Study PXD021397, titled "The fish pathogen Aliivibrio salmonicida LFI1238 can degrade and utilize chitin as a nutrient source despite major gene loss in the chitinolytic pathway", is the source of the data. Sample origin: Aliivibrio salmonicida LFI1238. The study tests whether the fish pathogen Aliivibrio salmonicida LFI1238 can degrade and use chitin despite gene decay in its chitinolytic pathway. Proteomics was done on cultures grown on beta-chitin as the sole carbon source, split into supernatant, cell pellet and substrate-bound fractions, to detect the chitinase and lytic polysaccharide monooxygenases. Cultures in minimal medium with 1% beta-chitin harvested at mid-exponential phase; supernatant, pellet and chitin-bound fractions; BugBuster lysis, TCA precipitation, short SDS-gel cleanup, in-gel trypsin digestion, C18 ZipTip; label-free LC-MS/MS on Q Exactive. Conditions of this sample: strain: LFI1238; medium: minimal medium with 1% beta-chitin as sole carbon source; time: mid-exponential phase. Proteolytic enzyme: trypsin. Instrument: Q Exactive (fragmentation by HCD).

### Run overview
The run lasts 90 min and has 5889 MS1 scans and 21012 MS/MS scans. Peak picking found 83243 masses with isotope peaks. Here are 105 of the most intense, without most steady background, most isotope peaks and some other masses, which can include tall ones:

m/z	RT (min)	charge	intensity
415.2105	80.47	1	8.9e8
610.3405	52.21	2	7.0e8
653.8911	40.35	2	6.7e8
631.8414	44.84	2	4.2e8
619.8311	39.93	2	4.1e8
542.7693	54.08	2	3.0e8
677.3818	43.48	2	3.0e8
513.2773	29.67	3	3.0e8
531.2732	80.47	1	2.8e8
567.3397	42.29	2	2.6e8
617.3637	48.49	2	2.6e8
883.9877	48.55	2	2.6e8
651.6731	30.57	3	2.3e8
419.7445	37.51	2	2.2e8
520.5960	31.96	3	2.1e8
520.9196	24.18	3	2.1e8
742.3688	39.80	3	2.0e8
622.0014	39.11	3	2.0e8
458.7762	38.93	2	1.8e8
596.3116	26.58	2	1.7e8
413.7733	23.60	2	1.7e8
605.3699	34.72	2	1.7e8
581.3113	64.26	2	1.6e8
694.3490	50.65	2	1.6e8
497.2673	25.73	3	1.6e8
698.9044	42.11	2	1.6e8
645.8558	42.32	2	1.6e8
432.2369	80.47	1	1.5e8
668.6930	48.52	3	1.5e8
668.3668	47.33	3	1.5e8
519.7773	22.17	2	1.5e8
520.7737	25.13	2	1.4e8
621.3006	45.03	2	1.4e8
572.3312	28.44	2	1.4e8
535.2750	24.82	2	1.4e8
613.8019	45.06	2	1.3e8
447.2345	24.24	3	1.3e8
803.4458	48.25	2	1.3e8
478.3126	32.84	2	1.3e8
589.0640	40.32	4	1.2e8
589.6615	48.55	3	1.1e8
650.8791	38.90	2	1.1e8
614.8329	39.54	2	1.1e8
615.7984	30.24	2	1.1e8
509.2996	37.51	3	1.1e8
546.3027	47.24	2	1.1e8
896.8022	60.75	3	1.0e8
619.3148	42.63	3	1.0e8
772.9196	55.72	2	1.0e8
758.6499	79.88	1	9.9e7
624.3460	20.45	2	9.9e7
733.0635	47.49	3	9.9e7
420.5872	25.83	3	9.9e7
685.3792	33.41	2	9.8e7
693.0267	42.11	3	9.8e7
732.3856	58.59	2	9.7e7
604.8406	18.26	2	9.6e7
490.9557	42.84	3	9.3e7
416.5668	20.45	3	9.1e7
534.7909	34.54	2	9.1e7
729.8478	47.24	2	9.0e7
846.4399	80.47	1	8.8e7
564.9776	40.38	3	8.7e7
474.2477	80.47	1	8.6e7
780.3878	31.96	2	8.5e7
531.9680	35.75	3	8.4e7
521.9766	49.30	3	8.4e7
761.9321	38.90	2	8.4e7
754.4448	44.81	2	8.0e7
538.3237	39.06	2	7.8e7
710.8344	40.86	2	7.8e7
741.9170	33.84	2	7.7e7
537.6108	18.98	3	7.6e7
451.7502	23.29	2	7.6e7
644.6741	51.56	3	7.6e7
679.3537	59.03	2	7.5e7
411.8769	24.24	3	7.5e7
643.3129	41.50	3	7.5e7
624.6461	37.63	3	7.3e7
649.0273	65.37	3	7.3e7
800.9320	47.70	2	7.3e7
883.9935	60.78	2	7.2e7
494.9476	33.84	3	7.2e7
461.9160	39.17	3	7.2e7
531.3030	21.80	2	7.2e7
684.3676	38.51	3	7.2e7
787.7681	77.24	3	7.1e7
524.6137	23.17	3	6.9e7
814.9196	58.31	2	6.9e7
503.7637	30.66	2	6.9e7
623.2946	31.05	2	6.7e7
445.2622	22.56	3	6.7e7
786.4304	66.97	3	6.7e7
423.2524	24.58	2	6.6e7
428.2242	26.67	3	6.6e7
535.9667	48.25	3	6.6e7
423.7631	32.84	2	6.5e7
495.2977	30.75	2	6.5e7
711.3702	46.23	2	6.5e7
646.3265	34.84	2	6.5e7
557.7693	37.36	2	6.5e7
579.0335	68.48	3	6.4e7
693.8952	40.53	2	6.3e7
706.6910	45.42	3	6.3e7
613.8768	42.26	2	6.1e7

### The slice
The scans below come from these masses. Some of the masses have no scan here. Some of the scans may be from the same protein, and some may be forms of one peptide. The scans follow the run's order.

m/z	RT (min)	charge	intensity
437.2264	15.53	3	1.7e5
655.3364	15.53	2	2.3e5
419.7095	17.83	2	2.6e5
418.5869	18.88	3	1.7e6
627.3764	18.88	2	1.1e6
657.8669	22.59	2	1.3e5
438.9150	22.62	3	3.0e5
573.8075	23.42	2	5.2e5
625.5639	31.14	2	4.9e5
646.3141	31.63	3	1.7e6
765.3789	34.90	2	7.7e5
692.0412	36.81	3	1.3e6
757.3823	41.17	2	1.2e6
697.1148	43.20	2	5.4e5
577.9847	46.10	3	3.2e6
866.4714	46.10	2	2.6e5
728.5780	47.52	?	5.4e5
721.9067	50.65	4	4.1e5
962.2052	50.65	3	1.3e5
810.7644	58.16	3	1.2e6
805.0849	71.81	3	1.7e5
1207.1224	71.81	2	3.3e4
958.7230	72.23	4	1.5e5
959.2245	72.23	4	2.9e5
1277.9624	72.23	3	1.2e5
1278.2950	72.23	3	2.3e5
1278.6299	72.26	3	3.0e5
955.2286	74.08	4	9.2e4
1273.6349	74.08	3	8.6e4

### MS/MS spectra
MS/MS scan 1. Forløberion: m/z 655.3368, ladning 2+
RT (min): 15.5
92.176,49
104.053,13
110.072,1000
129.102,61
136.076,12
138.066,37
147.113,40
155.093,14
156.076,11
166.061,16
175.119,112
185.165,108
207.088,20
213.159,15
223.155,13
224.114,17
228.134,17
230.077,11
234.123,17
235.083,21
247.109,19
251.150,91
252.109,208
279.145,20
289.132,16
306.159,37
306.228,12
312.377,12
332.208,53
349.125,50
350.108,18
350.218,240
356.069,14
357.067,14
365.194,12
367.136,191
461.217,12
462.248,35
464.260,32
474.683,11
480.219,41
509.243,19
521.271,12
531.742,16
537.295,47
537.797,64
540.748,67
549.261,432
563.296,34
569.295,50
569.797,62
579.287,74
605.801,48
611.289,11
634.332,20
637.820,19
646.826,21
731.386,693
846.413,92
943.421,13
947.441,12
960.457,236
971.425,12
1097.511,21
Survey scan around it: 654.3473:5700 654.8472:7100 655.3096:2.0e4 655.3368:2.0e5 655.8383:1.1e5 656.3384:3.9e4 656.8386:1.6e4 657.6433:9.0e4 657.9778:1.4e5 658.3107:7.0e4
Peptide candidates:
1. VLHNDPATGVMR (0.99)
Assignments: y1 at 175.119 | y2 at 306.159 | y4 at 462.248 | y5 at 563.296 | y6 at 634.332 | y7 at 731.386 | y8 at 846.413 | y9 at 960.457 | y10 at 1097.511 | y10²⁺ at 549.261 | y11²⁺ at 605.801 | b2 at 213.159 | b3 at 350.218 | b4 at 464.260 | b5 at 579.287 | y2-NH3 at 289.132 | y9-NH3 at 943.421 | y10-NH3²⁺ at 540.748 | b3-H2O at 332.208 | a2 at 185.165 | p-NH3²⁺ at 646.826 | int(LH-CO) at 223.155 | int(HN-CO) at 224.114 | int(ND) at 230.077 | int(LH) at 251.150 | int(HN) at 252.109 | int(LHN) at 365.194 | int(HND) at 367.136 | int(LHND) at 480.219 | immonium M at 104.053 | immonium H at 110.072

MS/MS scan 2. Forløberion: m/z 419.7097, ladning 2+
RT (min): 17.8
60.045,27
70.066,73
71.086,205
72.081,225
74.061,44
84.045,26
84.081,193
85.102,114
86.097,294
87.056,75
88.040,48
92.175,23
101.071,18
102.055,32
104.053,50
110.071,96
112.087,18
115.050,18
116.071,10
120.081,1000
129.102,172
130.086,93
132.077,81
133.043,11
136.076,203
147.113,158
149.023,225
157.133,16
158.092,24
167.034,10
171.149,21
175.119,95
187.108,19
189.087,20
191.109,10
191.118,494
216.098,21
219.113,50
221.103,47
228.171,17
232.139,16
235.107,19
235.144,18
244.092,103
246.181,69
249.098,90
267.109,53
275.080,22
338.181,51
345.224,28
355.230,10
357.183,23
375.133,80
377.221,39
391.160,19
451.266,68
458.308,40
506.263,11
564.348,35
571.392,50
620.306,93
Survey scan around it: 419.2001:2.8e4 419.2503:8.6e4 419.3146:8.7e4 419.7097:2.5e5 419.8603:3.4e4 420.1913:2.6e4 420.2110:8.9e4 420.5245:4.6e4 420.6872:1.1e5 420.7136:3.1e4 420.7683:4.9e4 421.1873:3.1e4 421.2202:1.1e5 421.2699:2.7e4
Peptide candidates:
1. AFNEMVK (0.99)
Assignments: y1 at 147.113 | y2 at 246.181 | y3 at 377.221 | y4 at 506.263 | y5 at 620.306 | b2 at 219.113 | y1-H2O at 129.102 | y1-NH3 at 130.086 | y2-H2O at 228.171 | a2 at 191.118 | int(NE-CO) at 216.098 | int(NE) at 244.092 | int(NEM) at 375.133 | int(FNE) at 391.160 | immonium V at 72.081 | immonium E-H2O at 84.045 | immonium K-NH3 at 84.081 | immonium N at 87.056 | immonium E at 102.055 | immonium M at 104.053 | immonium F at 120.081

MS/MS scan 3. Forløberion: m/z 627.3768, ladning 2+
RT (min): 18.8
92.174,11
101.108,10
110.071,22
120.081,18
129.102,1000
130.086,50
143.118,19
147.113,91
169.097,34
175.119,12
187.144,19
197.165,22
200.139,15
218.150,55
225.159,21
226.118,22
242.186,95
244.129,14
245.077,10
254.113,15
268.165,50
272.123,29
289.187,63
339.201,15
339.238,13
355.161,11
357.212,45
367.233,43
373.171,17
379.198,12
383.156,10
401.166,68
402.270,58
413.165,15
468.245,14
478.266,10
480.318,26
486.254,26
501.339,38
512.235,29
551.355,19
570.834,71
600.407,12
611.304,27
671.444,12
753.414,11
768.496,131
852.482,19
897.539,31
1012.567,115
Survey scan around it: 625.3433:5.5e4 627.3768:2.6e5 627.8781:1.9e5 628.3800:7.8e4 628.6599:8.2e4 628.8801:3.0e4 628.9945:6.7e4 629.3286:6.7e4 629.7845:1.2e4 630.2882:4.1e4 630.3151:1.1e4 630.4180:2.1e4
Peptide candidates:
1. LKDEPAVVIAAK (0.99)
Assignments: y1 at 147.113 | y2 at 218.150 | y3 at 289.187 | y4 at 402.270 | y5 at 501.339 | y6 at 600.407 | y7 at 671.444 | y8 at 768.496 | y9 at 897.539 | y10 at 1012.567 | y11²⁺ at 570.834 | b2 at 242.186 | b3 at 357.212 | b4 at 486.254 | b7 at 753.414 | b8 at 852.482 | y1-H2O at 129.102 | y1-NH3 at 130.086 | y2-H2O at 200.139 | b2-NH3 at 225.159 | b3-H2O at 339.201 | b4-H2O at 468.245 | int(PAV) at 268.165 | int(KDE-H2O) at 355.161 | int(PAVV) at 367.233 | int(KDE) at 373.171 | int(DEPA) at 413.165 | int(PAVVI) at 480.318 | int(PAVVIA) at 551.355 | immonium K at 101.108

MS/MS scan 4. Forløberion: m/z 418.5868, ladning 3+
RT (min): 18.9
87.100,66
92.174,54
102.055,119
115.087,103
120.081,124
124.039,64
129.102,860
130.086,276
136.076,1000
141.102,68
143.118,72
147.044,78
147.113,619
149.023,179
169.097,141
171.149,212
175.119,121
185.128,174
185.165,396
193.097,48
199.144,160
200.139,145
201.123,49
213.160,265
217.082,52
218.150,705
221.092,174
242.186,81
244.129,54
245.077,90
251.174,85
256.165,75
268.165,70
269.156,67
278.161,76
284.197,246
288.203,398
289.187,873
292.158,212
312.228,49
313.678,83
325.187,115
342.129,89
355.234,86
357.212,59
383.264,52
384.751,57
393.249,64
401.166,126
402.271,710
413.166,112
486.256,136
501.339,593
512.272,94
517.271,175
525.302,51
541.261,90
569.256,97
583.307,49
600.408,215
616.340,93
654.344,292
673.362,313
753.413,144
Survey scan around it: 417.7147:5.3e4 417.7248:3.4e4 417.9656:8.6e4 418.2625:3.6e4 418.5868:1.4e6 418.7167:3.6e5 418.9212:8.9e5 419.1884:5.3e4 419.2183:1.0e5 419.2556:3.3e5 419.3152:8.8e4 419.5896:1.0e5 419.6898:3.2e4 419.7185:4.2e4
The same neutral mass as scan 3, at another charge and at about the same time. Shared peaks include that scan's b4, b7, y1, y2, y3, y4, y5 and y6.
Peptide candidates:
1. LKDEPAVVIAAK (0.99)
Assignments: y1 at 147.113 | y2 at 218.150 | y3 at 289.187 | y4 at 402.271 | y5 at 501.339 | y5²⁺ at 251.174 | y6 at 600.408 | y8²⁺ at 384.751 | b2 at 242.186 | b3 at 357.212 | b4 at 486.256 | b5 at 583.307 | b5²⁺ at 292.158 | b6 at 654.344 | b7 at 753.413 | y1-H2O at 129.102 | y1-NH3 at 130.086 | y2-H2O at 200.139 | y2-NH3 at 201.123 | int(PA-CO) at 141.102 | int(PA) at 169.097 | int(VV-CO) at 171.149 | int(IA) at 185.128 | int(VI-CO) at 185.165 | int(VV) at 199.144 | int(VI) at 213.160 | int(DE-CO) at 217.082 | int(KD) at 244.129 | int(DE) at 245.077 | int(IAA) at 256.165 | int(PAV) at 268.165 | int(VIA) at 284.197 | int(VVI) at 312.228 | int(DEP) at 342.129 | int(VIAA) at 355.234 | int(AVVI) at 383.264 | int(DEPA) at 413.166 | immonium E at 102.055

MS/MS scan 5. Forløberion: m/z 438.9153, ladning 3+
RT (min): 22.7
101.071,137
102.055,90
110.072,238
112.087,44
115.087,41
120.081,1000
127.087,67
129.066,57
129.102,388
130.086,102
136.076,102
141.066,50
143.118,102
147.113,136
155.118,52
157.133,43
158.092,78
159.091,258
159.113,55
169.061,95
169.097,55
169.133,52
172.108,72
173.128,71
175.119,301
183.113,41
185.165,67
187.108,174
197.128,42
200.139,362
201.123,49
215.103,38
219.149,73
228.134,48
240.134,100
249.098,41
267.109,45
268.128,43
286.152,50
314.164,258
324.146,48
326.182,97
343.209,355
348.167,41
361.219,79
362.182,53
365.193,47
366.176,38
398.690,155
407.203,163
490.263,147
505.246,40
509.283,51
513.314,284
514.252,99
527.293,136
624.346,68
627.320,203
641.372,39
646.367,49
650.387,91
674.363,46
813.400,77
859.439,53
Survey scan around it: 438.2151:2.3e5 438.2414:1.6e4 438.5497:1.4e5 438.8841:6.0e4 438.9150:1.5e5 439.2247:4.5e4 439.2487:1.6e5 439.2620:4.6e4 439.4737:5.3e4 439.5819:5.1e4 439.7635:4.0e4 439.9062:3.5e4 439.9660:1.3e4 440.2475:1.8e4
Peptide candidates:
1. ERIQFQGLPAR (0.99)
Assignments: y1 at 175.119 | y3 at 343.209 | y3²⁺ at 172.108 | y5 at 513.314 | y6 at 641.372 | b2 at 286.152 | b4 at 527.293 | b5 at 674.363 | b7 at 859.439 | y1-NH3 at 158.092 | y3-NH3 at 326.182 | y6-NH3 at 624.346 | b4-H2O at 509.283 | a1 at 102.055 | a5 at 646.367 | immonium Q at 101.071 | immonium R-NH3 at 112.087 | immonium F at 120.081
Another precursor seems to contribute: EGVDVWHESVR (3+, m/z 438.21): y3 at 361.219 | y4 at 490.263 | y5 at 627.320 | y6 at 813.400

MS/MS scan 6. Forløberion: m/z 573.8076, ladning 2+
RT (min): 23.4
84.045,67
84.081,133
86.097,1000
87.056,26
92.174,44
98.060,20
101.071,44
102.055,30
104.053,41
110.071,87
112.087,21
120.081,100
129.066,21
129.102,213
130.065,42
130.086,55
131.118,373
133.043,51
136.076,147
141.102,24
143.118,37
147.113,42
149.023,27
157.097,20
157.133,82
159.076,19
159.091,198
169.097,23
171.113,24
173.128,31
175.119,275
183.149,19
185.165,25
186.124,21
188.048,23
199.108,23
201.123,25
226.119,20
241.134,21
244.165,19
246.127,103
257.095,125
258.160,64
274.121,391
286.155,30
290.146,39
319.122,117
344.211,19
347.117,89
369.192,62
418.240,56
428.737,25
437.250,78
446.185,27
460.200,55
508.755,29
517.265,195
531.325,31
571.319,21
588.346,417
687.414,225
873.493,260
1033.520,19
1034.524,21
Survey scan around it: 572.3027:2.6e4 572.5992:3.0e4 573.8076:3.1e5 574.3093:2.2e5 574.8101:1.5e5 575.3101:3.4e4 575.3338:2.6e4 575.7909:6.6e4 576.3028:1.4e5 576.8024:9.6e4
Peptide candidates:
1. IC(+57.02)WVGLKDR (0.99)
Assignments: y1 at 175.119 | y2 at 290.146 | y3 at 418.240 | y4 at 531.325 | y5 at 588.346 | y6 at 687.414 | y6²⁺ at 344.211 | y7 at 873.493 | y7²⁺ at 437.250 | y8 at 1033.520 | y8²⁺ at 517.265 | b2 at 274.121 | b3 at 460.200 | y5-NH3 at 571.319 | y7-NH3²⁺ at 428.737 | y8-NH3²⁺ at 508.755 | a2 at 246.127 | int(VG-CO) at 129.102 | int(GL-CO) at 143.118 | int(VG) at 157.097 | int(GL) at 171.113 | int(WV-CO) at 258.160 | int(WV) at 286.155 | int(C(+57.02)W-CO) at 319.122 | int(C(+57.02)W) at 347.117 | int(C(+57.02)WV) at 446.185 | immonium K-NH3 at 84.081 | immonium L/I at 86.097 | immonium R-NH3 at 112.087 | immonium C(cam) at 133.043 | immonium W at 159.091 | y8 iso1 at 1034.524

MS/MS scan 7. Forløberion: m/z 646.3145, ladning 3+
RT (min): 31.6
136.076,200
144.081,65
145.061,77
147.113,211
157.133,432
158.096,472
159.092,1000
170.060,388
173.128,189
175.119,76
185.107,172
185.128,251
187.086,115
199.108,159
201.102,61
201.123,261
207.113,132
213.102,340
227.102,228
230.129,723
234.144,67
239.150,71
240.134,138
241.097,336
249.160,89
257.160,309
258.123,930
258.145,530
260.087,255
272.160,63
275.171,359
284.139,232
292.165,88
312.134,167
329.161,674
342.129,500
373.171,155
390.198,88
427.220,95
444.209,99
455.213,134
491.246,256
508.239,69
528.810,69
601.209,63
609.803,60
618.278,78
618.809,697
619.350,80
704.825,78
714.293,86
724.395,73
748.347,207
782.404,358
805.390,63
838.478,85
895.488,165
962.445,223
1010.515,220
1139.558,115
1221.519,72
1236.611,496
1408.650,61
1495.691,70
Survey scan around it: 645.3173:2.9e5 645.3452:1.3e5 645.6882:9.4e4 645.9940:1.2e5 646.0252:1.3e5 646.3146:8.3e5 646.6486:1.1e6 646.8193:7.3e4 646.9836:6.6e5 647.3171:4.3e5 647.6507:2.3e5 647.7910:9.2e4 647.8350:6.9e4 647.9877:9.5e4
Peptide candidates:
1. WAALSGDPEDIYKTDQK (0.99)
Assignments: y1 at 147.113 | y2 at 275.171 | y3 at 390.198 | y4 at 491.246 | y6 at 782.404 | y7 at 895.488 | y8 at 1010.515 | y9 at 1139.558 | y10 at 1236.611 | y10²⁺ at 618.809 | y12 at 1408.650 | y13 at 1495.691 | y13²⁺ at 748.347 | b2 at 258.123 | b3 at 329.161 | y2-H2O at 257.160 | y2-NH3 at 258.145 | y3-NH3 at 373.171 | y10-H2O²⁺ at 609.803 | a2 at 230.129 | int(SG) at 145.061 | int(AL-CO) at 157.133 | int(LS-CO) at 173.128 | int(AL) at 185.128 | int(PE-CO) at 199.108 | int(LS) at 201.123 | int(PE) at 227.102 | int(SGD) at 260.087 | int(ALS) at 272.160 | int(YK) at 292.165 | int(DPE) at 342.129 | int(PEDI) at 455.213 | int(YKTD) at 508.239 | int(PEDIY) at 618.278 | immonium Y at 136.076 | immonium W at 159.092

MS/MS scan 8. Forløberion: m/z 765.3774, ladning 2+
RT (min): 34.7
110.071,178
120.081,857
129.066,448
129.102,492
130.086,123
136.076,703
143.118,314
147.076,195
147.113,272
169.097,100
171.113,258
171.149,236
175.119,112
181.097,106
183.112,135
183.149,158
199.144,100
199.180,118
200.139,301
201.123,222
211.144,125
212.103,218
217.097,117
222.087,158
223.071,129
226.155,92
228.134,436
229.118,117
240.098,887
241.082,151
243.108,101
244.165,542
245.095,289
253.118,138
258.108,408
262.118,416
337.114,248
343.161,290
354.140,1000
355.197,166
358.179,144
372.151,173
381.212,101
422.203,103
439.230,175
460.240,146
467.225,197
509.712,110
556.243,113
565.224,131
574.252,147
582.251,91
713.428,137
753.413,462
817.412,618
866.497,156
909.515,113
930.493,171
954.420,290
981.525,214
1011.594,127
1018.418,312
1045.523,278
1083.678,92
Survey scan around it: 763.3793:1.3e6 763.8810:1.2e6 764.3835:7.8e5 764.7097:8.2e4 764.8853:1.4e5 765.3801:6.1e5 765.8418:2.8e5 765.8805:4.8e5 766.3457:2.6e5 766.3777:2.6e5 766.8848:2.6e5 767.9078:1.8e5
Peptide candidates:
1. EQNLDLPM(+15.99)LSEPK (0.99)
Assignments: y1 at 147.113 | y2 at 244.165 | y4 at 460.240 | y7 at 817.412 | y8 at 930.493 | y9 at 1045.523 | b2 at 258.108 | b3 at 372.151 | y1-H2O at 129.102 | y1-NH3 at 130.086 | y2-H2O at 226.155 | y3-H2O at 355.197 | y7-CH4SO at 753.413 | y8-CH4SO at 866.497 | y9-CH4SO at 981.525 | b2-H2O at 240.098 | b2-NH3 at 241.082 | b3-H2O at 354.140 | b4-H2O at 467.225 | b5-H2O at 582.251 | int(NLD) at 343.161 | int(LPM(+15.99)) at 358.179 | int(PM(+15.99)LSE) at 574.252

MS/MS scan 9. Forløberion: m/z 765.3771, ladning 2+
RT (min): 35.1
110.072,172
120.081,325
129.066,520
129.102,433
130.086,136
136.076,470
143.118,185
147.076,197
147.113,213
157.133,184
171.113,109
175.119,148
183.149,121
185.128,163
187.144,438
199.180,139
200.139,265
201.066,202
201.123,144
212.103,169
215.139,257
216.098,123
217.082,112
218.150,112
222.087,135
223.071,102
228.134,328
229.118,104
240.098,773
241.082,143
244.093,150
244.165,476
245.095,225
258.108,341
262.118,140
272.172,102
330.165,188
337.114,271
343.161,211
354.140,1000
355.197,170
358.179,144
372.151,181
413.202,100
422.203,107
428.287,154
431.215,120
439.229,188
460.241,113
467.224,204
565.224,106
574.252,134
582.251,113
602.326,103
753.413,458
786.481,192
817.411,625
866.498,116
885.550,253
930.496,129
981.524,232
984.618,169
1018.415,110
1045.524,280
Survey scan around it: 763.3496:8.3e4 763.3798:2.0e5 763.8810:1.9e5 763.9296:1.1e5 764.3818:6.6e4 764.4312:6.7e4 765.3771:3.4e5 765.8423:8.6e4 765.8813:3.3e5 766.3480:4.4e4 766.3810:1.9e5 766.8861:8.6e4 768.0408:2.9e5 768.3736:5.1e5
Same precursor as scan 8 and at about the same time. Shared peaks include scan 8's b2, b3, y1, y2, y4, y7, y8 and y9.
Peptide candidates:
1. EQNLDLPM(+15.99)LSEPK (0.99)
Assignments: y1 at 147.113 | y2 at 244.165 | y4 at 460.241 | y7 at 817.411 | y8 at 930.496 | y9 at 1045.524 | b2 at 258.108 | b3 at 372.151 | y1-H2O at 129.102 | y1-NH3 at 130.086 | y3-H2O at 355.197 | y7-CH4SO at 753.413 | y8-CH4SO at 866.498 | y9-CH4SO at 981.524 | b2-H2O at 240.098 | b2-NH3 at 241.082 | b3-H2O at 354.140 | b4-H2O at 467.224 | b5-H2O at 582.251 | int(LSE) at 330.165 | int(NLD) at 343.161 | int(LPM(+15.99)) at 358.179 | int(PM(+15.99)LSE) at 574.252

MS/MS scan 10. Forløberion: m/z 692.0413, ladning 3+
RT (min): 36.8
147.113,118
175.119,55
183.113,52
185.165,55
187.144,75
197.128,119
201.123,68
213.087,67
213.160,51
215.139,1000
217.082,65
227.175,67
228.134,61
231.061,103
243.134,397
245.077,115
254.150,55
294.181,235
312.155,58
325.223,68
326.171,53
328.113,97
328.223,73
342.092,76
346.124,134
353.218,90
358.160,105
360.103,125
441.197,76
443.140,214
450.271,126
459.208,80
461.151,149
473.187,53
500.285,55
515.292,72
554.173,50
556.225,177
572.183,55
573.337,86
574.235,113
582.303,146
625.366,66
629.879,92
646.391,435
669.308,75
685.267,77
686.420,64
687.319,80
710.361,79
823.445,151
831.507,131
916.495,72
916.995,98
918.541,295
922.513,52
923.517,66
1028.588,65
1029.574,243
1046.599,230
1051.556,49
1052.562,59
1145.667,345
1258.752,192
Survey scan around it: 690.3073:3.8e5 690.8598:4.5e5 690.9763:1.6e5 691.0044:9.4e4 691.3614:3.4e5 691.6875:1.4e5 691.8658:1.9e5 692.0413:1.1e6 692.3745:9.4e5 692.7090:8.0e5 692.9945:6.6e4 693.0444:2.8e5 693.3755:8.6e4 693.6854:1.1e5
Peptide candidates:
1. LEDDETLLVQSGKPVGVFK (0.99)
Assignments: y1 at 147.113 | y2 at 294.181 | y3²⁺ at 197.128 | y4 at 450.271 | y6 at 646.391 | y8 at 831.507 | y9 at 918.541 | y10 at 1046.599 | y11 at 1145.667 | y11²⁺ at 573.337 | y12 at 1258.752 | y12²⁺ at 629.879 | y13²⁺ at 686.420 | y17²⁺ at 916.495 | b2 at 243.134 | b3 at 358.160 | b4 at 473.187 | y10-H2O at 1028.588 | y10-NH3 at 1029.574 | y10-NH3²⁺ at 515.292 | b6-H2O at 685.267 | a2 at 215.139 | int(LV-CO) at 185.165 | int(LV) at 213.160 | int(ED-CO) at 217.082 | int(LL) at 227.175 | int(VQ) at 228.134 | int(DD) at 231.061 | int(ED) at 245.077 | int(PVG) at 254.150 | int(KPV) at 325.223 | int(DET-H2O) at 328.113 | int(TLL) at 328.223 | int(EDD-H2O) at 342.092 | int(DET) at 346.124 | int(PVGV) at 353.218 | int(EDD) at 360.103 | int(DETL) at 459.208 | int(DDET) at 461.151 | int(PVGVF) at 500.285 | y17²⁺ iso1 at 916.995

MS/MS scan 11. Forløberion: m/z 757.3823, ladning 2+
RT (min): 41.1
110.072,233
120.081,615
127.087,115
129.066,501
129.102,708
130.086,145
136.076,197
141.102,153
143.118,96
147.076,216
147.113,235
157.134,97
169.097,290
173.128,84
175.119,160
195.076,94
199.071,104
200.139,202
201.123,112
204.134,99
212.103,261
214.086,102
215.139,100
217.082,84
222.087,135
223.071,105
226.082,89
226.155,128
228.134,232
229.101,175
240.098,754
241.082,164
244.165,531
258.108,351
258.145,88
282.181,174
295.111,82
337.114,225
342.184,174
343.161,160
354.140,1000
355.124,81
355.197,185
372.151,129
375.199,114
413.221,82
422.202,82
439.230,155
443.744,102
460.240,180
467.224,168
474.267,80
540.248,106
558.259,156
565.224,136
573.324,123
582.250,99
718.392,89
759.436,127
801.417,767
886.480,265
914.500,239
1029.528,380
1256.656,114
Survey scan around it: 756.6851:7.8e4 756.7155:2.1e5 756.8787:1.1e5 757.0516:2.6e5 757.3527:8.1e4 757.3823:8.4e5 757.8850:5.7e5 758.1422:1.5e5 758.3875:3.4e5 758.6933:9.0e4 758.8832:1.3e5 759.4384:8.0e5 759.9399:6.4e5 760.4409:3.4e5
Compared with scan 9, the neutral mass is about 15.99 Da lighter. Recurring here: scan 9's b2, b3, y1, y2 and y4. Moved by the same mass: that scan's y7 to 801.417, y8 to 914.500, y9 to 1029.528.
Peptide candidates:
1. EQNLDLPMLSEPK (0.99)
Assignments: y1 at 147.113 | y2 at 244.165 | y4 at 460.240 | y5 at 573.324 | y7 at 801.417 | y8 at 914.500 | y9 at 1029.528 | y11 at 1256.656 | b2 at 258.108 | b3 at 372.151 | y1-H2O at 129.102 | y1-NH3 at 130.086 | y2-H2O at 226.155 | y3-H2O at 355.197 | b2-H2O at 240.098 | b2-NH3 at 241.082 | b3-H2O at 354.140 | b3-NH3 at 355.124 | b4-H2O at 467.224 | b5-H2O at 582.250 | int(LS-CO) at 173.128 | int(SE-H2O) at 199.071 | int(NL-CO) at 200.139 | int(LS) at 201.123 | int(SE) at 217.082 | int(NL) at 228.134 | int(PM) at 229.101 | int(LPM) at 342.184 | int(NLD) at 343.161 | int(PMLSE) at 558.259

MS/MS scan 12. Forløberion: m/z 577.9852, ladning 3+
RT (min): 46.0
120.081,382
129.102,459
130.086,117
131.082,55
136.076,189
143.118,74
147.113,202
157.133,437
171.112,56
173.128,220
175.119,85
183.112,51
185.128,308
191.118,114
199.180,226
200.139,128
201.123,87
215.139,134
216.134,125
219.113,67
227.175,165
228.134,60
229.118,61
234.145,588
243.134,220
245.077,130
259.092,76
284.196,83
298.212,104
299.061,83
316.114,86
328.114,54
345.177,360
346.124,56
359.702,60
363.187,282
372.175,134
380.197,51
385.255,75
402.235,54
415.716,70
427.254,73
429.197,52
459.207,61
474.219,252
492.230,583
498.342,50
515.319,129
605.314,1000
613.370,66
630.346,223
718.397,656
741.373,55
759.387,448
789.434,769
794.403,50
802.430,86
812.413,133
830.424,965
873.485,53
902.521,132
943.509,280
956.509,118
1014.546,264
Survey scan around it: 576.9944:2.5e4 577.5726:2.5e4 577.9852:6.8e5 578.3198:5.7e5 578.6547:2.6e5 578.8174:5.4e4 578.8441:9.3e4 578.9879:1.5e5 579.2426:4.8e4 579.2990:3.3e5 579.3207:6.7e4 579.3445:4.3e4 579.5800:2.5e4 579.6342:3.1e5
Peptide candidates:
1. KATTLDEALAIIEESK (0.99)
Assignments: y1 at 147.113 | y2 at 234.145 | y3 at 363.187 | y4 at 492.230 | y5 at 605.314 | y6 at 718.397 | y6²⁺ at 359.702 | y7 at 789.434 | y8 at 902.521 | y15²⁺ at 802.430 | b2 at 200.139 | b4 at 402.235 | b5 at 515.319 | b6 at 630.346 | b7 at 759.387 | b7²⁺ at 380.197 | b8 at 830.424 | b8²⁺ at 415.716 | b9 at 943.509 | b10 at 1014.546 | y1-H2O at 129.102 | y1-NH3 at 130.086 | y2-H2O at 216.134 | y3-H2O at 345.177 | y4-H2O at 474.219 | b2-NH3 at 183.112 | b7-H2O at 741.373 | b8-H2O at 812.413 | int(AL-CO) at 157.133 | int(AL) at 185.128 | int(II-CO) at 199.180 | int(LD-CO) at 201.123 | int(TL) at 215.139 | int(II) at 227.175 | int(LD) at 229.118 | int(IE) at 243.134 | int(DE) at 245.077 | int(EE) at 259.092 | int(LAI) at 298.212 | int(DEA) at 316.114 | int(EES-H2O) at 328.114 | int(EES) at 346.124 | int(IEE) at 372.175 | int(AIIE) at 427.254 | int(LDEA) at 429.197 | int(TLDE) at 459.207
Another precursor seems to contribute: IGLLM(+15.99)DIPLR (2+, m/z 578.84): b2 at 171.112 | y1 at 175.119 | b3 at 284.196 | y3 at 385.255 | y4 at 498.342 | y5 at 613.370 | y7 at 873.485

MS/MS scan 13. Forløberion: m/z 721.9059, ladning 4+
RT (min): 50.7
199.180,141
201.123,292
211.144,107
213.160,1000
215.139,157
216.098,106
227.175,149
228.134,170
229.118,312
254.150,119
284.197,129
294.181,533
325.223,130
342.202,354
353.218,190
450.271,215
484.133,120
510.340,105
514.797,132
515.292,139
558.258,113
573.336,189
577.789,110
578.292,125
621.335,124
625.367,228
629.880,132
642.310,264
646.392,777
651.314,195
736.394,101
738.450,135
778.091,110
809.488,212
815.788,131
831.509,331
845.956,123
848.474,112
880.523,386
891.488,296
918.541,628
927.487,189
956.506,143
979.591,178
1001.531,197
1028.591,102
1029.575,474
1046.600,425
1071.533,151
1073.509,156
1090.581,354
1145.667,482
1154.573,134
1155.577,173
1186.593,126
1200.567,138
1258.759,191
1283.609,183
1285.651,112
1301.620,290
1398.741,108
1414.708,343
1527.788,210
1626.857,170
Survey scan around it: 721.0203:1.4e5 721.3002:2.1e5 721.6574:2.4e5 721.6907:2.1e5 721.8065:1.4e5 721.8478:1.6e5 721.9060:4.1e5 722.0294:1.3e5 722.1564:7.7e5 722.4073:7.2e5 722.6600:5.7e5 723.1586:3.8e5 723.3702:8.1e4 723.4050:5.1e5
Against scan 10, the neutral mass is about 810.49 Da heavier. Recurring here: scan 10's y6, y8, y9, y10, y11, y11²⁺, y12 and y12²⁺.
Peptide candidates:
1. IVEVLTRLEDDETLLVQSGKPVGVFK (0.90)
Assignments: y2 at 294.181 | y4 at 450.271 | y6 at 646.392 | y8 at 831.509 | y9 at 918.541 | y10 at 1046.600 | y11 at 1145.667 | y11²⁺ at 573.336 | y12 at 1258.759 | y12²⁺ at 629.880 | y23³⁺ at 848.474 | y24³⁺ at 891.488 | b2 at 213.160 | b3 at 342.202 | b14 at 1626.857 | y10-H2O at 1028.591 | y10-NH3 at 1029.575 | y10-H2O²⁺ at 514.797 | y10-NH3²⁺ at 515.292 | int(LL-CO) at 199.180 | int(VE-CO) at 201.123 | int(LT) at 215.139 | int(QS) at 216.098 | int(LL) at 227.175 | int(VQ) at 228.134 | int(VE) at 229.118 | int(PVG) at 254.150 | int(KPV) at 325.223 | int(PVGV) at 353.218

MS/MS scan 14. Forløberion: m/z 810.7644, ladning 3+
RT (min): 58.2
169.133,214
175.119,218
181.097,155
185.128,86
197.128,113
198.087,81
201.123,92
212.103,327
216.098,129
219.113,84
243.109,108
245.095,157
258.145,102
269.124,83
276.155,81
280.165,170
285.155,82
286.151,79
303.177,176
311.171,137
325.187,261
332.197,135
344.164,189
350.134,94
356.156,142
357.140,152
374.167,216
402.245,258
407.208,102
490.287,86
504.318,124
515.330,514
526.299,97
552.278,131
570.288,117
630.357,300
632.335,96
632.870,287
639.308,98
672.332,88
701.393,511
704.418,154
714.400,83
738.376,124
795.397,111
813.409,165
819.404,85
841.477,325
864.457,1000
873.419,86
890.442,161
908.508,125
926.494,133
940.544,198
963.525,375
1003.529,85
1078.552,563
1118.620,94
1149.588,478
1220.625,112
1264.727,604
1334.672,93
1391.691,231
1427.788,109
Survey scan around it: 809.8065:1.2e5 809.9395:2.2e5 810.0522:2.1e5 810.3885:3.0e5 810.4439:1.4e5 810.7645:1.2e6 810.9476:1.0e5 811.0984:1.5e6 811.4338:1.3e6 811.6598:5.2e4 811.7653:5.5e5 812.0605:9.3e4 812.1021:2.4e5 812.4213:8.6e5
Peptide candidates:
1. QSGTPVSVGLLGNAADVYADIVQR (0.90)
Assignments: y1 at 175.119 | y2 at 303.177 | y3 at 402.245 | y4 at 515.330 | y5 at 630.357 | y6 at 701.393 | y7 at 864.457 | y8 at 963.525 | y9 at 1078.552 | y10 at 1149.588 | y11 at 1220.625 | y12 at 1334.672 | y13 at 1391.691 | b2 at 216.098 | b4 at 374.167 | b6 at 570.288 | b9 at 813.409 | b10 at 926.494 | y2-NH3 at 286.151 | b2-H2O at 198.087 | b4-H2O at 356.156 | b4-NH3 at 357.140 | b6-H2O at 552.278 | b7-H2O at 639.308 | b8-H2O at 738.376 | b9-H2O at 795.397 | int(PV-CO) at 169.133 | int(PV) at 197.128 | int(GNA) at 243.109 | int(LGN) at 285.155 | int(YAD) at 350.134
Another precursor seems to contribute: M(+15.99)PVNTLFALYPNLVHTLTLEK (3+, m/z 810.78): b2 at 245.095 | y2 at 276.155 | b3 at 344.164 | y4 at 490.287 | y6 at 704.418 | b7 at 819.404 | y7 at 841.477 | b8 at 890.442 | y8 at 940.544 | b9 at 1003.529 | y11 at 1264.727 | y12 at 1427.788

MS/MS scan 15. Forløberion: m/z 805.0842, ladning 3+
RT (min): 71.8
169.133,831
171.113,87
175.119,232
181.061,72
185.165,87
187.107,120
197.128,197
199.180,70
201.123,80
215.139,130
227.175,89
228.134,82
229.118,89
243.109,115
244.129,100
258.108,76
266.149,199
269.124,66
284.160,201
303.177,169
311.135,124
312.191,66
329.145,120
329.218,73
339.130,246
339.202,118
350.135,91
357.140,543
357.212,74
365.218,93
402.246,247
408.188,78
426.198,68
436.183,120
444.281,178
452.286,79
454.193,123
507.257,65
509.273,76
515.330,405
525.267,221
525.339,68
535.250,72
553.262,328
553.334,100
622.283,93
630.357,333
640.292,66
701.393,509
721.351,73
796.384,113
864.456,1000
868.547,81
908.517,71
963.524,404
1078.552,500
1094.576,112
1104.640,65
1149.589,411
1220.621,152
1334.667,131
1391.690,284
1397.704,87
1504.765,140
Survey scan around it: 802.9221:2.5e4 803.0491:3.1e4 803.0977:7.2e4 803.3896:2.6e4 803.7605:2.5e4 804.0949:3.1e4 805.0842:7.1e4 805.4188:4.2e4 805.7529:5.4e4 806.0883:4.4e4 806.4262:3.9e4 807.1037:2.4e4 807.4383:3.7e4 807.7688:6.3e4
Compared with scan 14, this peptide measures about 17.04 Da lighter. The peaks in common include that scan's y6, y7, y8, y9, y10, y11, y12 and y13. Moved by the same mass: scan 14's b9 to 796.384.
Peptide candidates:
1. (-17.03)-QSGTPVSVGLLGNAADVYADIVQR (0.99)
Assignments: y1 at 175.119 | y2 at 303.177 | y3 at 402.246 | y4 at 515.330 | y5 at 630.357 | y6 at 701.393 | y7 at 864.456 | y8 at 963.524 | y9 at 1078.552 | y10 at 1149.589 | y11 at 1220.621 | y12 at 1334.667 | y13 at 1391.690 | y14 at 1504.765 | b4 at 357.140 | b5 at 454.193 | b6 at 553.262 | b7 at 640.292 | b9 at 796.384 | b2-H2O at 181.061 | b4-H2O at 339.130 | b5-H2O at 436.183 | b6-H2O at 535.250 | b7-H2O at 622.283 | b8-H2O at 721.351 | a4 at 329.145 | a5 at 426.198 | a6 at 525.267 | int(PV-CO) at 169.133 | int(GL) at 171.113 | int(VS) at 187.107 | int(PV) at 197.128 | int(LL-CO) at 199.180 | int(DI-CO) at 201.123 | int(LL) at 227.175 | int(VQ) at 228.134 | int(DI) at 229.118 | int(GNA) at 243.109 | int(SVG) at 244.129 | int(AAD) at 258.108 | int(PVS-H2O) at 266.149 | int(PVS) at 284.160 | int(YAD) at 350.135 | int(SVGL) at 357.212 | int(PVSVGL) at 553.334

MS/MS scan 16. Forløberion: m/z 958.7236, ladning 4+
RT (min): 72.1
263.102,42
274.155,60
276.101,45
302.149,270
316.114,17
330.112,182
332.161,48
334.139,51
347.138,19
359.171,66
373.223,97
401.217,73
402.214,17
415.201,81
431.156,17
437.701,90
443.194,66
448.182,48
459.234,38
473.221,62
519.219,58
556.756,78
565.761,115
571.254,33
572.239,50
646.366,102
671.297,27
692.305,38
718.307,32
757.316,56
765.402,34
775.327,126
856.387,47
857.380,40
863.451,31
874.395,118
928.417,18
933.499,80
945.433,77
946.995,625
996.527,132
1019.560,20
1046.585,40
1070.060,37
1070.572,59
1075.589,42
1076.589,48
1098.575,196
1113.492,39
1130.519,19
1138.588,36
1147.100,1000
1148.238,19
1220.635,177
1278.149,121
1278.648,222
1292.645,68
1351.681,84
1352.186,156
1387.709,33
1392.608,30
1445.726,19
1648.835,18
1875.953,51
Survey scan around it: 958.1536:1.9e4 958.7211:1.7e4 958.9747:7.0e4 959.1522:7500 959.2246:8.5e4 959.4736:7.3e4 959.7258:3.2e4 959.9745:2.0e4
Peptide candidates:
1. QM(+15.99)ALEEGVANAFDFPGFVPAYIRPLFC(+57.02)EGIGPFR (0.90)
Assignments: y6 at 646.366 | y11 at 1292.645 | y16²⁺ at 946.995 | y17²⁺ at 996.527 | y18²⁺ at 1070.060 | y19²⁺ at 1098.575 | y20²⁺ at 1147.100 | y21²⁺ at 1220.635 | y22²⁺ at 1278.149 | y23²⁺ at 1351.681 | b2 at 276.101 | b3 at 347.138 | b6 at 718.307 | b7 at 775.327 | b8 at 874.395 | b9 at 945.433 | b11 at 1130.519 | b13 at 1392.608 | y3-NH3 at 402.214 | y4-NH3 at 459.234 | y16-NH3 at 1875.953 | y20-NH3²⁺ at 1138.588 | b3-NH3 at 330.112 | b4-NH3 at 443.194 | b5-H2O at 571.254 | b5-NH3 at 572.239 | b7-H2O at 757.316 | b8-H2O at 856.387 | b11-NH3 at 1113.492 | int(FD) at 263.102 | int(FPG) at 302.149 | int(EEG) at 316.114 | int(M(+15.99)AL) at 332.161 | int(AFD) at 334.139 | int(PGFV) at 401.217 | int(NAFD) at 448.182 | y22²⁺ iso1 at 1278.648 | y23²⁺ iso1 at 1352.186

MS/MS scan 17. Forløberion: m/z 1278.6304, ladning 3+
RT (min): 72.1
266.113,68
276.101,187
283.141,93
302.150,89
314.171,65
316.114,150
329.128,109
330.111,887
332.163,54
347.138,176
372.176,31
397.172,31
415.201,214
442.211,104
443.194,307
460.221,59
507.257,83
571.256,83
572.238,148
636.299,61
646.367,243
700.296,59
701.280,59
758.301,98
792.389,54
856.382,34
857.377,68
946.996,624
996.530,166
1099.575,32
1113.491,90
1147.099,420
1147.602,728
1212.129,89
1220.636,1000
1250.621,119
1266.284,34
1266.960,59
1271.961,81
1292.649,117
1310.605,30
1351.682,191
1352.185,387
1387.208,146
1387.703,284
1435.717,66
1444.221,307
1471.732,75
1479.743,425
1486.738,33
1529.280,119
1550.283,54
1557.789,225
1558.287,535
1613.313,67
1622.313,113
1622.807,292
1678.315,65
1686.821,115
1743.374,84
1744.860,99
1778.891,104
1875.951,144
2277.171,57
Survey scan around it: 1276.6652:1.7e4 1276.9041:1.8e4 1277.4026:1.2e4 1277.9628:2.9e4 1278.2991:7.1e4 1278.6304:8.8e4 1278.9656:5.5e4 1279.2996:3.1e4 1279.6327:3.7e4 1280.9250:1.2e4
Peptide candidates:
1. QM(+15.99)ALEEGVANAFDFPGFVPAYIRPLFC(+57.02)EGIGPFR at M+2 (0.90)
Assignments: y6 at 646.367 | y11 at 1292.649 | y16²⁺ at 946.996 | y17²⁺ at 996.530 | y20²⁺ at 1147.099 | y21²⁺ at 1220.636 | y23²⁺ at 1351.682 | y24²⁺ at 1387.208 | y25²⁺ at 1444.221 | y26²⁺ at 1479.743 | y27²⁺ at 1529.280 | y28²⁺ at 1557.789 | y29²⁺ at 1622.313 | y30²⁺ at 1686.821 | y31²⁺ at 1743.374 | y32²⁺ at 1778.891 | b2 at 276.101 | b3 at 347.138 | b4 at 460.221 | y16-NH3 at 1875.951 | y21-NH3²⁺ at 1212.129 | y25-NH3²⁺ at 1435.717 | y29-H2O²⁺ at 1613.313 | y30-NH3²⁺ at 1678.315 | b3-CH4SO at 283.141 | b3-H2O at 329.128 | b3-NH3 at 330.111 | b4-H2O at 442.211 | b4-NH3 at 443.194 | b5-H2O at 571.256 | b5-NH3 at 572.238 | b6-H2O at 700.296 | b6-NH3 at 701.280 | b7-NH3 at 758.301 | b8-H2O at 856.382 | b8-NH3 at 857.377 | b11-NH3 at 1113.491 | p-H2O³⁺ at 1271.961 | int(FPG) at 302.150 | int(ALE) at 314.171 | int(EEG) at 316.114 | int(M(+15.99)AL) at 332.163 | int(LEE) at 372.176 | y20²⁺ iso1 at 1147.602 | y23²⁺ iso1 at 1352.185 | y24²⁺ iso1 at 1387.703 | y28²⁺ iso1 at 1558.287 | y29²⁺ iso1 at 1622.807

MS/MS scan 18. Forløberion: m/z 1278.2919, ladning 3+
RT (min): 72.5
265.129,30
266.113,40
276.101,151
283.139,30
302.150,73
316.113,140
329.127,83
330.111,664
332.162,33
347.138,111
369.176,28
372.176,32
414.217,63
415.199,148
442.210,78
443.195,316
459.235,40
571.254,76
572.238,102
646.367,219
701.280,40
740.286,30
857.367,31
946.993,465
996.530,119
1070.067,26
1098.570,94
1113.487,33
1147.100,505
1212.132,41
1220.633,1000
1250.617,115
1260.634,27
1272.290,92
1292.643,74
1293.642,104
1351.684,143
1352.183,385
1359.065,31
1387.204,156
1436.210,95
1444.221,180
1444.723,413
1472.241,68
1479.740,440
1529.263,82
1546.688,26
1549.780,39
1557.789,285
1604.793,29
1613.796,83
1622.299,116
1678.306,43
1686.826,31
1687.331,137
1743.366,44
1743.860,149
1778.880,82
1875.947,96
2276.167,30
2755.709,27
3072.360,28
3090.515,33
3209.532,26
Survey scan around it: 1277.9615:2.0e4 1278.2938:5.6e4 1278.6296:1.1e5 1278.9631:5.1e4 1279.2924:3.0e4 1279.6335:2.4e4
Peptide candidates:
1. QM(+15.99)ALEEGVANAFDFPGFVPAYIRPLFC(+57.02)EGIGPFR at M+1 (0.99)
Assignments: y6 at 646.367 | y11 at 1292.643 | y16²⁺ at 946.993 | y17²⁺ at 996.530 | y18²⁺ at 1070.067 | y19²⁺ at 1098.570 | y20²⁺ at 1147.100 | y21²⁺ at 1220.633 | y23²⁺ at 1351.684 | y24²⁺ at 1387.204 | y25²⁺ at 1444.221 | y26²⁺ at 1479.740 | y28²⁺ at 1557.789 | y30²⁺ at 1686.826 | y31²⁺ at 1743.366 | y32²⁺ at 1778.880 | b2 at 276.101 | b3 at 347.138 | y4-NH3 at 459.235 | y16-NH3 at 1875.947 | y20-NH3 at 2276.167 | y21-NH3²⁺ at 1212.132 | y29-NH3²⁺ at 1613.796 | y30-NH3²⁺ at 1678.306 | b3-CH4SO at 283.139 | b3-H2O at 329.127 | b3-NH3 at 330.111 | b4-H2O at 442.210 | b4-NH3 at 443.195 | b5-H2O at 571.254 | b5-NH3 at 572.238 | b6-NH3 at 701.280 | b8-NH3 at 857.367 | b11-NH3 at 1113.487 | p-NH3³⁺ at 1272.290 | int(FPG) at 302.150 | int(EEG) at 316.113 | int(M(+15.99)AL) at 332.162 | int(LEE) at 372.176 | y11 iso1 at 1293.642 | y23²⁺ iso1 at 1352.183 | y25²⁺ iso1 at 1444.723 | y30²⁺ iso1 at 1687.331 | y31²⁺ iso1 at 1743.860

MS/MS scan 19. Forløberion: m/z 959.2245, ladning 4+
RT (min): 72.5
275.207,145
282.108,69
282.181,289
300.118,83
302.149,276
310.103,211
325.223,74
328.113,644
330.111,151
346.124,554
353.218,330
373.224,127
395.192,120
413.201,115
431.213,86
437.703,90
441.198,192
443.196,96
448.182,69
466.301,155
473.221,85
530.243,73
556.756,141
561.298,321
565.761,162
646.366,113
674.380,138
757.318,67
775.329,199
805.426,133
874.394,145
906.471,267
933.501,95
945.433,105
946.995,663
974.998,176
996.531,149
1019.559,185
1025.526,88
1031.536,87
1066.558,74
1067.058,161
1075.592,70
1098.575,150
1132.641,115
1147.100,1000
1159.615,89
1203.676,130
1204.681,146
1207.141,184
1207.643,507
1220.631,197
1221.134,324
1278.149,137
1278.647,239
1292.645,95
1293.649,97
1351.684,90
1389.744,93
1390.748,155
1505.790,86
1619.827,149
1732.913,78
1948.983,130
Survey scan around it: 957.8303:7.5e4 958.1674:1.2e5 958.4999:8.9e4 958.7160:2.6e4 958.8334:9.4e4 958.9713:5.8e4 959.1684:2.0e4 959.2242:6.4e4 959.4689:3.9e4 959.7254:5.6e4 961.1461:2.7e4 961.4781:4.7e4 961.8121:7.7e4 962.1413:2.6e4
Peptide candidates:
1. QM(+15.99)ALEEGVANAFDFPGFVPAYIRPLFC(+57.02)EGIGPFR at M+2 (0.90)
Assignments: y6 at 646.366 | y11 at 1292.645 | y16²⁺ at 946.995 | y17²⁺ at 996.531 | y19²⁺ at 1098.575 | y20²⁺ at 1147.100 | y21²⁺ at 1220.631 | y22²⁺ at 1278.149 | y23²⁺ at 1351.684 | b7 at 775.329 | b8 at 874.394 | b9 at 945.433 | b3-NH3 at 330.111 | b4-NH3 at 443.196 | b7-H2O at 757.318 | int(FPG) at 302.149 | int(NAFD) at 448.182 | y21²⁺ iso1 at 1221.134 | y22²⁺ iso1 at 1278.647 | y11 iso1 at 1293.649

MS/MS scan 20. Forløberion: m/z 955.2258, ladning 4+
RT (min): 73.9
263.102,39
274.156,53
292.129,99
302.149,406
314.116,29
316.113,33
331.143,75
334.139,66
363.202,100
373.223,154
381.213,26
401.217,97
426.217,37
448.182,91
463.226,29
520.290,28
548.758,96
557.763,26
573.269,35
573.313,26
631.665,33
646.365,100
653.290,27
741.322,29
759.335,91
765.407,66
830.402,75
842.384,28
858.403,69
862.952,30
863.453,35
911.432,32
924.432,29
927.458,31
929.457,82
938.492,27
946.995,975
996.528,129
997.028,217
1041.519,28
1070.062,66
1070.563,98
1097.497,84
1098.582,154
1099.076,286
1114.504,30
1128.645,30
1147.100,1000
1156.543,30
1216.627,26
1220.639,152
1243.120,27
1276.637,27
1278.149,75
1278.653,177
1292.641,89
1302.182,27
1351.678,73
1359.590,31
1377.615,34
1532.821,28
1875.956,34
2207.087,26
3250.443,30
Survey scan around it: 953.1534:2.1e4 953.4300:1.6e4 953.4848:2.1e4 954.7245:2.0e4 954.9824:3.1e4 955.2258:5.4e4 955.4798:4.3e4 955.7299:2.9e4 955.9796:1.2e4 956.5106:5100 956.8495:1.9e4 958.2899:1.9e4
Peptide candidates:
1. QMALEEGVANAFDFPGFVPAYIRPLFC(+57.02)EGIGPFR at M+2 (0.90)
Assignments: y6 at 646.365 | y11 at 1292.641 | y14²⁺ at 862.952 | y16²⁺ at 946.995 | y16³⁺ at 631.665 | y17²⁺ at 996.528 | y18²⁺ at 1070.062 | y19²⁺ at 1098.582 | y20²⁺ at 1147.100 | y21²⁺ at 1220.639 | y22²⁺ at 1278.149 | y23²⁺ at 1351.678 | b3 at 331.143 | b5 at 573.269 | b7 at 759.335 | b8 at 858.403 | y16-NH3 at 1875.956 | b3-NH3 at 314.116 | b4-H2O at 426.217 | b7-H2O at 741.322 | b9-H2O at 911.432 | b11-NH3 at 1097.497 | b13-NH3 at 1359.590 | a8 at 830.402 | int(FD) at 263.102 | int(FPG) at 302.149 | int(EEG) at 316.113 | int(AFD) at 334.139 | int(PGFV) at 401.217 | int(NAFD) at 448.182 | y14²⁺ iso1 at 863.453 | y17²⁺ iso1 at 997.028 | y18²⁺ iso1 at 1070.563 | y19²⁺ iso1 at 1099.076 | y22²⁺ iso1 at 1278.653

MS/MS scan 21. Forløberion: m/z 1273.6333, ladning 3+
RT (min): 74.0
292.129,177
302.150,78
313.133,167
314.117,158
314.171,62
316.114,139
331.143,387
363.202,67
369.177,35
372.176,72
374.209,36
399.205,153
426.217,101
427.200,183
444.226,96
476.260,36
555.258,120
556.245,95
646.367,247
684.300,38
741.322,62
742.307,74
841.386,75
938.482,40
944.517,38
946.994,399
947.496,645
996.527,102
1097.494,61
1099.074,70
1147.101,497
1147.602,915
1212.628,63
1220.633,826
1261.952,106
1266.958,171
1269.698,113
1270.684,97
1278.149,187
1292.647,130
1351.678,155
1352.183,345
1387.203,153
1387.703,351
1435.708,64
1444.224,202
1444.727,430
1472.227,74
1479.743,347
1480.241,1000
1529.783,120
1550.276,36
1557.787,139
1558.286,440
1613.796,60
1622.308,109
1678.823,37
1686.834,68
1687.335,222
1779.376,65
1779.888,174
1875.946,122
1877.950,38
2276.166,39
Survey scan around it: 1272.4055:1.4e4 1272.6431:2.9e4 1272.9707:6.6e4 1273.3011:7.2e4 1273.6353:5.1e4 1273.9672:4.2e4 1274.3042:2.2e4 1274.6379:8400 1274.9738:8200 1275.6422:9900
Peptide candidates:
1. QMALEEGVANAFDFPGFVPAYIRPLFC(+57.02)EGIGPFR at M+3 (0.90)
Assignments: y4 at 476.260 | y6 at 646.367 | y11 at 1292.647 | y16²⁺ at 946.994 | y17²⁺ at 996.527 | y20²⁺ at 1147.101 | y21²⁺ at 1220.633 | y22²⁺ at 1278.149 | y23²⁺ at 1351.678 | y24²⁺ at 1387.203 | y25²⁺ at 1444.224 | y26²⁺ at 1479.743 | y28²⁺ at 1557.787 | y29²⁺ at 1622.308 | y30²⁺ at 1686.834 | b3 at 331.143 | b4 at 444.226 | y16-NH3 at 1875.946 | y16-NH3²⁺ at 938.482 | y20-NH3 at 2276.166 | y25-NH3²⁺ at 1435.708 | y29-NH3²⁺ at 1613.796 | b3-H2O at 313.133 | b3-NH3 at 314.117 | b4-H2O at 426.217 | b4-NH3 at 427.200 | b5-H2O at 555.258 | b5-NH3 at 556.245 | b6-H2O at 684.300 | b7-H2O at 741.322 | b7-NH3 at 742.307 | b11-NH3 at 1097.494 | p-NH3³⁺ at 1266.958 | int(FPG) at 302.150 | int(ALE) at 314.171 | int(EEG) at 316.114 | int(LEE) at 372.176 | y16²⁺ iso1 at 947.496 | y20²⁺ iso1 at 1147.602 | y23²⁺ iso1 at 1352.183 | y24²⁺ iso1 at 1387.703 | y25²⁺ iso1 at 1444.727 | y26²⁺ iso1 at 1480.241 | y28²⁺ iso1 at 1558.286 | y30²⁺ iso1 at 1687.335

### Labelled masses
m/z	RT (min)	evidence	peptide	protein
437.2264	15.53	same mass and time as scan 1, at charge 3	VLHNDPATGVMR	hutU
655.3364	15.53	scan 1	VLHNDPATGVMR	hutU
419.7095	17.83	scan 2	AFNEMVK	hutU
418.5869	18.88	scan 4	LKDEPAVVIAAK	hutU
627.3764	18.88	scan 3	LKDEPAVVIAAK	hutU
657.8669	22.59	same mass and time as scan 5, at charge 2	ERIQFQGLPAR	hutU
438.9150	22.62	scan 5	ERIQFQGLPAR	hutU
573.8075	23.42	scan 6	IC(+57.02)WVGLKDR	hutU
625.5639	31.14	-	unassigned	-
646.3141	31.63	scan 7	WAALSGDPEDIYKTDQK	hutU
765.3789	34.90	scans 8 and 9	EQNLDLPM(+15.99)LSEPK	hutU
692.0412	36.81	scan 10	LEDDETLLVQSGKPVGVFK	hutU
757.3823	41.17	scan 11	EQNLDLPMLSEPK	hutU
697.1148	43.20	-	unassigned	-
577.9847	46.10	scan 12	KATTLDEALAIIEESK	hutU
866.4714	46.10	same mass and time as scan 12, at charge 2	KATTLDEALAIIEESK	hutU
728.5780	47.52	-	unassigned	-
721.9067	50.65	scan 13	IVEVLTRLEDDETLLVQSGKPVGVFK	hutU
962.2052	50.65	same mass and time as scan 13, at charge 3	IVEVLTRLEDDETLLVQSGKPVGVFK	hutU
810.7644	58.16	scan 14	QSGTPVSVGLLGNAADVYADIVQR	hutU
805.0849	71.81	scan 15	(-17.03)-QSGTPVSVGLLGNAADVYADIVQR	hutU
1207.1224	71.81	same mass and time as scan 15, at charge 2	(-17.03)-QSGTPVSVGLLGNAADVYADIVQR	hutU
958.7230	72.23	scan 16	QM(+15.99)ALEEGVANAFDFPGFVPAYIRPLFC(+57.02)EGIGPFR	hutU
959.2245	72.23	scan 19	QM(+15.99)ALEEGVANAFDFPGFVPAYIRPLFC(+57.02)EGIGPFR at M+2	hutU
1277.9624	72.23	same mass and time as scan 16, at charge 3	QM(+15.99)ALEEGVANAFDFPGFVPAYIRPLFC(+57.02)EGIGPFR	hutU
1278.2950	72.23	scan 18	QM(+15.99)ALEEGVANAFDFPGFVPAYIRPLFC(+57.02)EGIGPFR at M+1	hutU
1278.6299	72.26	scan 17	QM(+15.99)ALEEGVANAFDFPGFVPAYIRPLFC(+57.02)EGIGPFR at M+2	hutU
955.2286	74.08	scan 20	QMALEEGVANAFDFPGFVPAYIRPLFC(+57.02)EGIGPFR at M+2	hutU
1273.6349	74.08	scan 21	QMALEEGVANAFDFPGFVPAYIRPLFC(+57.02)EGIGPFR at M+3	hutU

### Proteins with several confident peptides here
- Scans 1, 2, 3, 4, 5, 6, 7, 8, 9, 10, 11, 12, 13, 14, 15, 16, 17, 18, 19, 20 and 21: 12 peptides of Urocanate hydratase (hutU, B6ERX7). These scans cover residues 73-98, 220-259, 294-305, 334-384, 404-423, 429-435, 526-537 and 552-564 of its 564 residues.